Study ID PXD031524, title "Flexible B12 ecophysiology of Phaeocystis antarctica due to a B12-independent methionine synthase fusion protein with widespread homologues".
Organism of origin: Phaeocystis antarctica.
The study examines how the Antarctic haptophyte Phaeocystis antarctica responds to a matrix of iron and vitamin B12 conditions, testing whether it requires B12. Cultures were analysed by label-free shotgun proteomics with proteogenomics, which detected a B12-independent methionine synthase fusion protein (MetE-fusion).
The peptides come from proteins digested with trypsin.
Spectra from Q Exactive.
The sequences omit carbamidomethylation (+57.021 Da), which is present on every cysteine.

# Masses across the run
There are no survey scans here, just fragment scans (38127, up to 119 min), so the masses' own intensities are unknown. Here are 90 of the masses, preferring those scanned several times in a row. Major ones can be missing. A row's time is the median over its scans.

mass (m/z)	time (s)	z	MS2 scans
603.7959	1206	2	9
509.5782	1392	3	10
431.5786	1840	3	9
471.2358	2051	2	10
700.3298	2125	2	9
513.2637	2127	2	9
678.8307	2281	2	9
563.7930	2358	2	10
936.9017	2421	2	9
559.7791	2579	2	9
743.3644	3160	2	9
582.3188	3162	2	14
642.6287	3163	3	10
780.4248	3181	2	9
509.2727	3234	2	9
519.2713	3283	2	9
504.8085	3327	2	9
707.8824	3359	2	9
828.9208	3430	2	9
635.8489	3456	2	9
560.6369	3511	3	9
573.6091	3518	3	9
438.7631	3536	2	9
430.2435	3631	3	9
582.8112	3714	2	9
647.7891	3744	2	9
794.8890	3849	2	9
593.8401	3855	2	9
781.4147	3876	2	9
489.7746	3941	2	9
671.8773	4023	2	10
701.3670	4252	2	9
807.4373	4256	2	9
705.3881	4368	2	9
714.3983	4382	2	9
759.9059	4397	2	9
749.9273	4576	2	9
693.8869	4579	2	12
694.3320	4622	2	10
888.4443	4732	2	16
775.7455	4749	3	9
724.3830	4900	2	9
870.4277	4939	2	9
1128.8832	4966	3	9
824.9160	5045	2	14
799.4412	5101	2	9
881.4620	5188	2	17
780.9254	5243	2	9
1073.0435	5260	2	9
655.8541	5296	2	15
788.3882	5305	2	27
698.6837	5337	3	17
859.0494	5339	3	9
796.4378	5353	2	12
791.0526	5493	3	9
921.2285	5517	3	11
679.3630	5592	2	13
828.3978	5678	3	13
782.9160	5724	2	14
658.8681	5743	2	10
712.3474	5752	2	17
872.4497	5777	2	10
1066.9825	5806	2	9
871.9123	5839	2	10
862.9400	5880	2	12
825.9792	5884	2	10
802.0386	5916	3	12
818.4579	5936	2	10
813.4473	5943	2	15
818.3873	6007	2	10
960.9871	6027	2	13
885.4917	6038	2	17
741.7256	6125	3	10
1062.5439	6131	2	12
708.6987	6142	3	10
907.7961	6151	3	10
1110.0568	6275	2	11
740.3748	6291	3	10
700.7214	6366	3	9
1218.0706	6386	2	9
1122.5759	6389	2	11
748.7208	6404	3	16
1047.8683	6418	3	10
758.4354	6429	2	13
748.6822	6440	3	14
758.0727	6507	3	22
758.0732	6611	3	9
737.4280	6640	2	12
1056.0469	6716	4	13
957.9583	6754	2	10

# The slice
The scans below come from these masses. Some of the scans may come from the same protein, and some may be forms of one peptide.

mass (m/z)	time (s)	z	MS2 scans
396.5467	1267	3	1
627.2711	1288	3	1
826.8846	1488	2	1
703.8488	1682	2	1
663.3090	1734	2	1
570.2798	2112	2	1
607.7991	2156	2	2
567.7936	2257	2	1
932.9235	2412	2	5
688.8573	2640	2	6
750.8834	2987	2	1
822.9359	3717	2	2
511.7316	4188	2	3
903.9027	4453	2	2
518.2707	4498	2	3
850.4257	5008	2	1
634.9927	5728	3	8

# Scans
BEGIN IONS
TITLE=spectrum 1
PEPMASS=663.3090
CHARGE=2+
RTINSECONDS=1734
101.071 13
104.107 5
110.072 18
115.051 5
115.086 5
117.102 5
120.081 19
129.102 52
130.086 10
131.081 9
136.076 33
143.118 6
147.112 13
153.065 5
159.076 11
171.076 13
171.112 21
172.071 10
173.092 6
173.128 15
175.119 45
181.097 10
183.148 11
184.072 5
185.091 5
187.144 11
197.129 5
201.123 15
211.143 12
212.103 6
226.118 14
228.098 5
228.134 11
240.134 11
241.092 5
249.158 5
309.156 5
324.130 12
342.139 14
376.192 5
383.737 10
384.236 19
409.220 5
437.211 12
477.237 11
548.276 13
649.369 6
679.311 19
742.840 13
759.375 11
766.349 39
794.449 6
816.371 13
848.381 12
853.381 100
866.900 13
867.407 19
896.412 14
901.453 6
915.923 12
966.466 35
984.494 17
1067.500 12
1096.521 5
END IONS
Rank 1: GGGSTLSSMATNSR
How sure: 99%
Annotated peaks:
115.05  b2
172.07  b3
175.12  y1
241.09  b4-H2O
342.14  b5-H2O
376.19  y3
477.24  y4
548.28  y5
679.31  y6
766.35  y7
853.38  y8
966.47  y9
1067.50  y10

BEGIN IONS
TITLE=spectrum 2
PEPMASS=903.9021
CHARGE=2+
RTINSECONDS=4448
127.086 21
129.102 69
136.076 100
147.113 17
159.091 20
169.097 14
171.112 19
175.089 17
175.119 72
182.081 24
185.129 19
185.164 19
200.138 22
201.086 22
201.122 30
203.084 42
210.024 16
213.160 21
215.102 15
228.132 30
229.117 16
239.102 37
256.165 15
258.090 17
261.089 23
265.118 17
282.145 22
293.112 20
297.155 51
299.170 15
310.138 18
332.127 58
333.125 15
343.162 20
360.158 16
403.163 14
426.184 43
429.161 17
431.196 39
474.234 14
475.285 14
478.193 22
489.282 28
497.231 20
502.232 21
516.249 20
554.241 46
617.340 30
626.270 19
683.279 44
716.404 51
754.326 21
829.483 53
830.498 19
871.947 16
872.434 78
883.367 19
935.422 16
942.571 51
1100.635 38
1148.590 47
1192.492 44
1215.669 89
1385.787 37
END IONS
Rank 1: AMEVALPCPAQEAEAGY
How sure: 99%
Annotated peaks:
136.08  imm Y
175.09  a2
182.08  y1
203.08  b2
239.10  y2
297.16  PAQ internal
310.14  y3
332.13  b3
360.16  MEV internal
431.20  b4
474.23  a5
497.23  PAQEA internal
502.23  b5
554.24  PCPAQ internal
683.28  PCPAQE internal
1192.49  y11

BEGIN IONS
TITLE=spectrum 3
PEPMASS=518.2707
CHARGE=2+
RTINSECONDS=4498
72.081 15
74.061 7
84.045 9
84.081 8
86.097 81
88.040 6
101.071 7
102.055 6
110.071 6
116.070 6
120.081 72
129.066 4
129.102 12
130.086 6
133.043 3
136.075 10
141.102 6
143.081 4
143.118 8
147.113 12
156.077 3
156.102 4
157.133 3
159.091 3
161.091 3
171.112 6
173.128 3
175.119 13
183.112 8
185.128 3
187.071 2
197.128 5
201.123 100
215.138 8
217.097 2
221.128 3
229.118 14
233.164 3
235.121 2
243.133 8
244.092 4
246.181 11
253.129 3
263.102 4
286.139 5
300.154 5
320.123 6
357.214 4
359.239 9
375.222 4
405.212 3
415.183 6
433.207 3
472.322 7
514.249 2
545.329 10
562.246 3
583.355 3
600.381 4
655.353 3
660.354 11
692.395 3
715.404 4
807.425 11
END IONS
Rank 1: DLFDGLEVK
How sure: 99%
Annotated peaks:
72.08  imm V
84.05  imm E-H2O
84.08  imm K-NH3
86.10  imm L/I
88.04  a1
102.06  imm E
120.08  imm F
129.10  y1-H2O
130.09  y1-NH3
143.12  GL-CO internal
147.11  y1
171.11  GL internal
201.12  a2
215.14  LE-CO internal
229.12  b2
243.13  LE internal
246.18  y2
263.10  FD internal
286.14  DGL internal
300.15  GLE internal
320.12  FDG internal
357.21  y3-H2O
375.22  y3
415.18  DGLE internal
433.21  LFDG internal
545.33  y5
660.35  y6
807.43  y7

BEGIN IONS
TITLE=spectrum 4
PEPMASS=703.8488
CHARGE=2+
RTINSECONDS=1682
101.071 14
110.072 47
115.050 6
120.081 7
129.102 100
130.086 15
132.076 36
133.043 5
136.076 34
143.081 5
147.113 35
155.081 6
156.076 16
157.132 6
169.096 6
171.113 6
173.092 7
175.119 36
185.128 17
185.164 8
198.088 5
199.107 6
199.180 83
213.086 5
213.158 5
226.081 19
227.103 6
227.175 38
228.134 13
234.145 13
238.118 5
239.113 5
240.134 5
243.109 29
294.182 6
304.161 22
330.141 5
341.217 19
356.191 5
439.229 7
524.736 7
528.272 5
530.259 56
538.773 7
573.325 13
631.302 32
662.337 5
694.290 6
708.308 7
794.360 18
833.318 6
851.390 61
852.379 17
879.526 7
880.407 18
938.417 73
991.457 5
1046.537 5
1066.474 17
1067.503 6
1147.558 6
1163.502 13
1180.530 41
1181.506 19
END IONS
Rank 1: IINQSGYTPEER
How sure: 99%
Annotated peaks:
101.07  imm Q
136.08  imm Y
171.11  TP-CO internal
175.12  y1
199.11  TP internal
199.18  a2
227.10  PE internal
227.18  b2
228.13  IN internal
243.11  NQ internal
304.16  y2
330.14  NQS internal
341.22  b3
356.19  INQ internal
524.74  y9-H2O 2+
530.26  y4
631.30  y5
794.36  y6
851.39  y7
938.42  y8
1066.47  y9
1163.50  y10-NH3
1180.53  y10

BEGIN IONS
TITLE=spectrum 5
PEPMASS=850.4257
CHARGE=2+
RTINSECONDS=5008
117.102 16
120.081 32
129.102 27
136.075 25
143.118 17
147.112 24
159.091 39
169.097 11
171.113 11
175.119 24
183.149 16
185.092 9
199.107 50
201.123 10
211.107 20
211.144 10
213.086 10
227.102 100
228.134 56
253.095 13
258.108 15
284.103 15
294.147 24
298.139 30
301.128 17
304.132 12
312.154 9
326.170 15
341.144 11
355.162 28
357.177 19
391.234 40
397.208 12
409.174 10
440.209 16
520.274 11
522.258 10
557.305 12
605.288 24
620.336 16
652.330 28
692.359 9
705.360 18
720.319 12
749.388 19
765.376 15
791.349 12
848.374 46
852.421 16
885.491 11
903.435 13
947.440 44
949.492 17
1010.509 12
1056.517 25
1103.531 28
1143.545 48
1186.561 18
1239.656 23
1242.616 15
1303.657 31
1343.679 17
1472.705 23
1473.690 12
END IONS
Rank 1: GLPEPEQSLGGLLDM(ox)K
How sure: 90%
Annotated peaks:
129.10  y1-H2O
143.12  a2
147.11  y1
171.11  b2
294.15  y2
397.21  b4
409.17  y3
522.26  y4
605.29  b6-H2O
620.34  y12-CH4SO 2+
652.33  y12 2+
692.36  y6
749.39  y7
765.38  y14 2+
949.49  y9
1239.66  y12-CH4SO
1303.66  y12

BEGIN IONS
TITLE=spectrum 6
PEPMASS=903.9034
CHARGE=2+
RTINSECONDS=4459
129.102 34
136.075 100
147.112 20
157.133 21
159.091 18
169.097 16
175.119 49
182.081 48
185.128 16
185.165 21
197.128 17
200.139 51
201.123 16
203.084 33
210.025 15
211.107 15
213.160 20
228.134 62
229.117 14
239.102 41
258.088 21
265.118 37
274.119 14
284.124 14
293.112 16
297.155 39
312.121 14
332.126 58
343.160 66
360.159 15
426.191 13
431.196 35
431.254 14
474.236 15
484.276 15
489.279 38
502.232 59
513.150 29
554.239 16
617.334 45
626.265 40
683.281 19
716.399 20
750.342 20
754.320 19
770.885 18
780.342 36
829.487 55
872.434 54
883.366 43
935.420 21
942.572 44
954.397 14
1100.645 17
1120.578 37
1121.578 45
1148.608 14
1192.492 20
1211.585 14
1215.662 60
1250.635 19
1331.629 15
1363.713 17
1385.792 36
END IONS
Same precursor as scan 2 and at about the same time. Recurring here: scan 2's b2, b3, b4, b5, y1, y2 and y11.
Rank 1: AMEVALPCPAQEAEAGY
How sure: 99%
Annotated peaks:
136.08  imm Y
182.08  y1
203.08  b2
239.10  y2
297.16  PAQ internal
332.13  b3
360.16  MEV internal
431.20  b4
474.24  a5
502.23  b5
554.24  PCPAQ internal
683.28  PCPAQE internal
1192.49  y11

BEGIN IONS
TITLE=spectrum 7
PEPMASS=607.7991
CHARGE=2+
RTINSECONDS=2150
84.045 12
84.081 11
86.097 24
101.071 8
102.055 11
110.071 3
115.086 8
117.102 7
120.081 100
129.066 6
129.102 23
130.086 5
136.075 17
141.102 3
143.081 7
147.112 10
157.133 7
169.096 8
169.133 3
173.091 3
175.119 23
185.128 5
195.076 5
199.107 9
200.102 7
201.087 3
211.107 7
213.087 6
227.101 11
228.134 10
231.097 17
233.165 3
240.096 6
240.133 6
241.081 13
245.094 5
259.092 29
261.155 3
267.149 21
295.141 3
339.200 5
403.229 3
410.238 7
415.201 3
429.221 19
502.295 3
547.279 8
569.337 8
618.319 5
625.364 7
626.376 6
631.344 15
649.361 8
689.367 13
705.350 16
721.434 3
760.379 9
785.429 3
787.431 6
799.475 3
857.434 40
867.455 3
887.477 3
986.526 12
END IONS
Rank 1: EEVPEVEVER
How sure: 99%
Annotated peaks:
84.05  imm E-H2O
102.06  a1
175.12  y1
231.10  a2
241.08  b2-H2O
259.09  b2
403.23  y3
429.22  y7 2+
631.34  y5
760.38  y6
857.43  y7

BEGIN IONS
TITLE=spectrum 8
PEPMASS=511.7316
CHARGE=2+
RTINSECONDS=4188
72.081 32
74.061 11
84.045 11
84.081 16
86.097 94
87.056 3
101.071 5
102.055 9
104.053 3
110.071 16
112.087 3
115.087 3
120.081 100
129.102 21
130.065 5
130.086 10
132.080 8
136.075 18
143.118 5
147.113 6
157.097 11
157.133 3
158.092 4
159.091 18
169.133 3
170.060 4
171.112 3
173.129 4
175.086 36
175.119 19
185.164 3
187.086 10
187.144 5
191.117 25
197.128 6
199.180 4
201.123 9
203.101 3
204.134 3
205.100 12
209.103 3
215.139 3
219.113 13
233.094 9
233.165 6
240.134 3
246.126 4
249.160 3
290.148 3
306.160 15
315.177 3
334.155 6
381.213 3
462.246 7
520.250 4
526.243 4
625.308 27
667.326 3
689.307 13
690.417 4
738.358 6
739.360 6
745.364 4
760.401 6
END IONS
Rank 1: FWYFM(ox)GR
How sure: 98%
Annotated peaks:
104.05  imm M
112.09  imm R-NH3
120.08  imm F
136.08  imm Y
158.09  y1-NH3
159.09  imm W
175.12  y1
306.16  a2
315.18  y3-CH4SO
334.16  b2
462.25  y4-CH4SO
526.24  y4
625.31  y5-CH4SO
689.31  y5

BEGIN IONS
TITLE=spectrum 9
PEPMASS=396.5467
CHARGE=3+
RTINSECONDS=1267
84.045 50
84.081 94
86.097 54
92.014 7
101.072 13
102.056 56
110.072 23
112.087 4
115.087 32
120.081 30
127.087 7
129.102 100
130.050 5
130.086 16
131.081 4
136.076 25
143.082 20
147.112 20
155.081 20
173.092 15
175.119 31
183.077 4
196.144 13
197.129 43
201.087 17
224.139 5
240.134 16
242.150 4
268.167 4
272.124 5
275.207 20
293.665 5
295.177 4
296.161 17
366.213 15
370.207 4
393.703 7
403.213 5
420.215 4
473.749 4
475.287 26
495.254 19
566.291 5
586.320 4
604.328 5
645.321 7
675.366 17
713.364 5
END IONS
Rank 1: QLAAEAEAEKK
How sure: 99%
Annotated peaks:
84.05  imm E-H2O
84.08  imm K-NH3
86.10  imm L/I
101.07  a1
102.06  imm E
129.10  y1-H2O
130.09  y1-NH3
147.11  y1
224.14  b2-H2O
242.15  b2
272.12  AAE internal
275.21  y2
293.67  y5-H2O 2+
295.18  b3-H2O
296.16  b3-NH3
366.21  b4-H2O
393.70  y7-H2O 2+
473.75  y9 2+
475.29  y4
495.25  b5-H2O
566.29  b6-H2O
586.32  y5-H2O
604.33  y5
675.37  y6

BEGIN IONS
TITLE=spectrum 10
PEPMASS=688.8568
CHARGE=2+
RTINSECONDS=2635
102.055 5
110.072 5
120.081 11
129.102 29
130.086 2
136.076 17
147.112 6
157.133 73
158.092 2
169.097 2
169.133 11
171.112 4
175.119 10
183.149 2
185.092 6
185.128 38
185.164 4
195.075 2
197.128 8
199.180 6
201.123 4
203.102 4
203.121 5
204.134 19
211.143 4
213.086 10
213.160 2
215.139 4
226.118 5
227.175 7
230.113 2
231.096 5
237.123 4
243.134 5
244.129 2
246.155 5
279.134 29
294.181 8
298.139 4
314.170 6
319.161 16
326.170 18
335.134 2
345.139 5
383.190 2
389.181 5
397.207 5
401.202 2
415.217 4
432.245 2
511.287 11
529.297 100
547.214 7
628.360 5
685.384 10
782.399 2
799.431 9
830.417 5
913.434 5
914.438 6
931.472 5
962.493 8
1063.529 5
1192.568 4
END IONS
Rank 1: AIETYNGVPLDGK
How sure: 99%
Annotated peaks:
102.06  imm E
129.10  y1-H2O
130.09  y1-NH3
136.08  imm Y
147.11  y1
157.13  a2
169.13  VP-CO internal
183.15  PL-CO internal
185.13  b2
197.13  VP internal
203.10  ET-CO internal
204.13  y2
211.14  PL internal
213.09  ET-H2O internal
215.14  IE-CO internal
231.10  ET internal
243.13  IE internal
314.17  b3
319.16  y3
326.17  PLD internal
335.13  YNG internal
383.19  PLDG internal
397.21  b4-H2O
415.22  b4
432.25  y4
511.29  y5-H2O
529.30  y5
628.36  y6
685.38  y7
782.40  y8-NH3
799.43  y8
962.49  y9
1063.53  y10
1192.57  y11

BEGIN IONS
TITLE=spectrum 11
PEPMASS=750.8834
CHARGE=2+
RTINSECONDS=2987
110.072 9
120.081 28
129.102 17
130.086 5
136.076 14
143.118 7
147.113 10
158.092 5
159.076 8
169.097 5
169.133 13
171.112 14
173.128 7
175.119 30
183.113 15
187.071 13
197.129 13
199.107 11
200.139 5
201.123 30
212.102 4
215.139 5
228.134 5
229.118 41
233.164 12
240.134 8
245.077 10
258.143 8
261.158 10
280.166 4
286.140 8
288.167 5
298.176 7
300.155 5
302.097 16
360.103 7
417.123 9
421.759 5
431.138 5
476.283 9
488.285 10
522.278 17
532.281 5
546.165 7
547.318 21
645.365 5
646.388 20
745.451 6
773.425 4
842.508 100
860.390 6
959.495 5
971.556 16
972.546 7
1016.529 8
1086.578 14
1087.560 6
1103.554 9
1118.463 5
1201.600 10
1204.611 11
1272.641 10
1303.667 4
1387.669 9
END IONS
Rank 1: IDADDEPVVASTLR
How sure: 99%
Annotated peaks:
143.12  VA-CO internal
158.09  y1-NH3
159.08  AS internal
169.13  PV-CO internal
171.11  VA internal
175.12  y1
187.07  DA internal
197.13  PV internal
201.12  a2
215.14  TL internal
229.12  b2
240.13  VAS-H2O internal
245.08  DE internal
258.14  VAS internal
300.16  b3
302.10  DAD internal
360.10  DDE internal
417.12  DADD internal
421.76  y8 2+
431.14  ADDE internal
476.28  y4
547.32  y5
646.39  y6
745.45  y7
842.51  y8
971.56  y9
1086.58  y10
1201.60  y11
1272.64  y12
1387.67  y13

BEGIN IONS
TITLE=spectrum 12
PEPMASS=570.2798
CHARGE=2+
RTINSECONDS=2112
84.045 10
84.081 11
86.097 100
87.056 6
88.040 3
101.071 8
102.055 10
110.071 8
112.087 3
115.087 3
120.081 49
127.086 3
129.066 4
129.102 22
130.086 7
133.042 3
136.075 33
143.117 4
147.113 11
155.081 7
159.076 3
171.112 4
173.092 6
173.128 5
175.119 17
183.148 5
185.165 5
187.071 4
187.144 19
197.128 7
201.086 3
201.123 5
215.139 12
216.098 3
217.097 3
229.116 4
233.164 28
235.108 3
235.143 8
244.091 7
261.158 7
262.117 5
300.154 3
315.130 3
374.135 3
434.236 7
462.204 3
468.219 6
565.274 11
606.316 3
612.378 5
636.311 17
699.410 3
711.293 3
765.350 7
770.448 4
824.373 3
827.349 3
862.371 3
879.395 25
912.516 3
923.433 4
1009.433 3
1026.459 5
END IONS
Rank 1: IFNEAMSTAR
How sure: 99%
Annotated peaks:
84.05  imm E-H2O
86.10  imm L/I
87.06  imm N
102.06  imm E
112.09  imm R-NH3
120.08  imm F
155.08  TA-H2O internal
173.09  TA internal
175.12  y1
201.09  EA internal
216.10  NE-CO internal
233.16  a2
244.09  NE internal
261.16  b2
262.12  FN internal
315.13  NEA internal
434.24  y4
565.27  y5
636.31  y6
765.35  y7
862.37  y8-NH3
879.40  y8
1009.43  y9-NH3
1026.46  y9

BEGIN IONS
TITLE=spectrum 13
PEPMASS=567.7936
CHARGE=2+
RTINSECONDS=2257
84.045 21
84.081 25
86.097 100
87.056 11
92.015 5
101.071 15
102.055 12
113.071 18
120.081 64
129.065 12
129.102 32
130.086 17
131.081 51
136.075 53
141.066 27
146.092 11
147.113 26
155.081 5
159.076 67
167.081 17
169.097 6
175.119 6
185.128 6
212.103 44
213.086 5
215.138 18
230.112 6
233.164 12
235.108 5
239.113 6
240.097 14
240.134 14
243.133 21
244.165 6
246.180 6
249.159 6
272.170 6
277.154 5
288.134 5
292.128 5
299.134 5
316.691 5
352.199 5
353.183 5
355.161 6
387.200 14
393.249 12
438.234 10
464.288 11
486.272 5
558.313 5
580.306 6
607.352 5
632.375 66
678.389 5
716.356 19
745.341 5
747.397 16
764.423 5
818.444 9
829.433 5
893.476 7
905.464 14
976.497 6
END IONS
Rank 1: ASASADPAAFVK
How sure: 99%
Annotated peaks:
84.08  imm K-NH3
120.08  imm F
129.10  y1-H2O
130.09  y1-NH3
131.08  a2
141.07  b2-H2O
147.11  y1
159.08  b2
169.10  PA internal
212.10  b3-H2O
213.09  DP internal
230.11  b3
240.13  PAA internal
246.18  y2
299.13  b4-H2O
316.69  y6 2+
355.16  ADPA internal
387.20  PAAF internal
393.25  y3
464.29  y4
486.27  PAAFV internal
632.38  y6
747.40  y7
818.44  y8
905.46  y9
976.50  y10

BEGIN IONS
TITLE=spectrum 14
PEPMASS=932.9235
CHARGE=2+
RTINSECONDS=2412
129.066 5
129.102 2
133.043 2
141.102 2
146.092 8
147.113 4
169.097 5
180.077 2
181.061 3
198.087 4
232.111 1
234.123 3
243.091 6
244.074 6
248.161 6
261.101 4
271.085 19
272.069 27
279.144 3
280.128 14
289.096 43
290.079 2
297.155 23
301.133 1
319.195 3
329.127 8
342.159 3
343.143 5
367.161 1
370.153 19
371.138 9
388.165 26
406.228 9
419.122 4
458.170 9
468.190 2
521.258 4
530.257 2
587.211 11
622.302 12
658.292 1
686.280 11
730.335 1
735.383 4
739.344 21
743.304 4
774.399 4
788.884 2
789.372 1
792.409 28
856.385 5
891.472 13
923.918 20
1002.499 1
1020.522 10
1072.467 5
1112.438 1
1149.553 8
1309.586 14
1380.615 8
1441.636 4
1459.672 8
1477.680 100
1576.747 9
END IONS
Rank 1: VCAGCASCRYVSFSLK
How sure: 35%
Annotated peaks:
129.10  y1-H2O
133.04  imm C(cam)
147.11  y1
232.11  a2
289.10  CAG internal
370.15  b4-H2O
388.17  b4
686.28  b12 2+
730.34  y12-H2O 2+
739.34  y12 2+
923.92  prec-H2O 2+
1459.67  y12-H2O
1477.68  y12

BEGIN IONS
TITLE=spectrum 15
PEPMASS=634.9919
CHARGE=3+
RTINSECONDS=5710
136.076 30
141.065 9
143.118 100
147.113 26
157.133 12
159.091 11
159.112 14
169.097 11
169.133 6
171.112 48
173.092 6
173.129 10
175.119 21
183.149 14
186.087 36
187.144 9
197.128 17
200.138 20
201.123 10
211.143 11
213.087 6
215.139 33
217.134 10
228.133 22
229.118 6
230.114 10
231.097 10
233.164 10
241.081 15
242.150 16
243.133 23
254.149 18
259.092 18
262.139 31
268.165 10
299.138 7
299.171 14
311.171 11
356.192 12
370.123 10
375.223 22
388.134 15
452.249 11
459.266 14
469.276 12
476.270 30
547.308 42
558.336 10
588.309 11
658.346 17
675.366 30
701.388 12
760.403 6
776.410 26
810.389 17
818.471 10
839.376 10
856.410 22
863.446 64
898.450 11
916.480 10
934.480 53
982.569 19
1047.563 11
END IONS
Rank 1: unknown

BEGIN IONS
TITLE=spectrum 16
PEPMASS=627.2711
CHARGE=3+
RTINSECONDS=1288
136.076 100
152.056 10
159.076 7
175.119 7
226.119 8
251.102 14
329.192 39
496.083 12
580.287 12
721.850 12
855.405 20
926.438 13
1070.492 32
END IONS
Rank 1: AAYSCADAGSASGSGHTPGR
How sure: 90%
Annotated peaks:
136.08  imm Y
159.08  SA internal
175.12  y1
251.10  YS internal
329.19  y3
855.41  y9
926.44  y10
1070.49  y12

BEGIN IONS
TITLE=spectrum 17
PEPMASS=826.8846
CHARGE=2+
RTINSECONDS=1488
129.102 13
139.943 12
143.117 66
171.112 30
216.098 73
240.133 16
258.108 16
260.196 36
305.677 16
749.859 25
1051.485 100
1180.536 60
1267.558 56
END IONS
Rank 1: GLSQSEGTSDSQTDLK
How sure: 90%
Annotated peaks:
129.10  y1-H2O
143.12  a2
171.11  b2
216.10  SQ internal
240.13  b3-H2O
260.20  y2
1051.49  y10
1180.54  y11
1267.56  y12

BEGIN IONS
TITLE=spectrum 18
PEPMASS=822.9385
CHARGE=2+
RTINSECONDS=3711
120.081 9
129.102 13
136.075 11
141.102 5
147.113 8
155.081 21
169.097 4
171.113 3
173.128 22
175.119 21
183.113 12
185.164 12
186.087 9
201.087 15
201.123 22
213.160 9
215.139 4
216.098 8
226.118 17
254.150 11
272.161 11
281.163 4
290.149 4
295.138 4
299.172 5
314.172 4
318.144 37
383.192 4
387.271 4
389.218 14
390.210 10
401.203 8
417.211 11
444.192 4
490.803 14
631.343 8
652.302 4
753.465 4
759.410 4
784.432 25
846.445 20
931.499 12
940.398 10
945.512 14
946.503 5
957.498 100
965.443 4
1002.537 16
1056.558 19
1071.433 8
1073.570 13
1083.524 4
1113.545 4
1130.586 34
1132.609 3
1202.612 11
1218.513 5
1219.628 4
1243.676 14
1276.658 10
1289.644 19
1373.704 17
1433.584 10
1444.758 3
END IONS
Rank 1: ISAPGYVPTEQDVLR
How sure: 90%
Annotated peaks:
136.08  imm Y
173.13  a2
175.12  y1
183.11  b2-H2O
201.12  b2
226.12  APG internal
254.15  b3-H2O
272.16  b3
318.14  PGY internal
387.27  y3
417.21  PGYV internal
759.41  y6
957.50  y8
1056.56  y9
1202.61  y10-NH3
1219.63  y10
1276.66  y11
1373.70  y12
1444.76  y13
Looks chimeric with: SIAELGQVSQQITNR (2+, m/z 822.44): y3 390.21, b4 401.20, y7 846.45, y8 945.51, y9 1073.57, y10 1130.59, y11 1243.68

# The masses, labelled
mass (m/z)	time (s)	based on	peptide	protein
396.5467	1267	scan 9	QLAAEAEAEKK	AAA ATPase AAA+ lid domain-containing protein (A0A7S0EFT2)
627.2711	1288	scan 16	AAYSCADAGSASGSGHTPGR	Uncharacterized protein (A0A7S0F3G6)
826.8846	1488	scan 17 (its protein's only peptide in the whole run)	GLSQSEGTSDSQTDLK	Uncharacterized protein (A0A7S0E5R1) (rests on one peptide)
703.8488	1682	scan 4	IINQSGYTPEER	Uncharacterized protein (A0A7S0E1U9)
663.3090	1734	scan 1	GGGSTLSSMATNSR	RRM domain-containing protein (A0A7S0EK12)
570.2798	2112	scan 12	IFNEAMSTAR	AAA ATPase AAA+ lid domain-containing protein (A0A7S0EFT2)
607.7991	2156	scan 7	EEVPEVEVER	HTH La-type RNA-binding domain-containing protein (A0A7S0E8H5)
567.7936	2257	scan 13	ASASADPAAFVK	Glutaredoxin domain-containing protein (A0A7S0I3C5)
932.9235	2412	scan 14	VCAGCASCRYVSFSLK (only a guess)	Uncharacterized protein (A0A7S0F3G6), if the peptide is right
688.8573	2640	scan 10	AIETYNGVPLDGK	RRM domain-containing protein (A0A7S0EK12)
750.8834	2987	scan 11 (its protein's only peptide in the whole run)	IDADDEPVVASTLR	Thioredoxin domain-containing protein (A0A7S0HGI7) (rests on one peptide)
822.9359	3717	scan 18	ISAPGYVPTEQDVLR	Uncharacterized protein (A0A7S0E1U9)
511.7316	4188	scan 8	FWYFM(ox)GR	Large ribosomal subunit protein eL20 domain-containing protein (A0A7S0HMV8)
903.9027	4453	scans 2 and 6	AMEVALPCPAQEAEAGY	Alanine--glyoxylate transaminase (A0A7S0E6F2)
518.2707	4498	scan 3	DLFDGLEVK	Glutaredoxin domain-containing protein (A0A7S0I3C5)
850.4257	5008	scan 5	GLPEPEQSLGGLLDM(ox)K	AAA ATPase AAA+ lid domain-containing protein (A0A7S0EFT2)
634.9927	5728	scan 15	unknown	-

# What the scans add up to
- Scans 1 and 10: 2 peptides of RRM domain-containing protein (PANT1444_LOCUS9762, A0A7S0EK12). These scans cover residues 70-83 and 161-173 of its 267 residues.
- Scans 3 and 13: 2 peptides of Glutaredoxin domain-containing protein (PANT1444_LOCUS20088, A0A7S0I3C5). These scans cover residues 52-63 and 87-95 of its 155 residues.
- Scans 4 and 18: 2 peptides of Uncharacterized protein (PANT1444_LOCUS2750, A0A7S0E1U9). These scans cover residues 60-71 and 164-178 of its 305 residues.
- Scans 5, 9 and 12: 3 peptides of AAA ATPase AAA+ lid domain-containing protein (PANT1444_LOCUS8167, A0A7S0EFT2). These scans cover residues 70-106 of its 166 residues.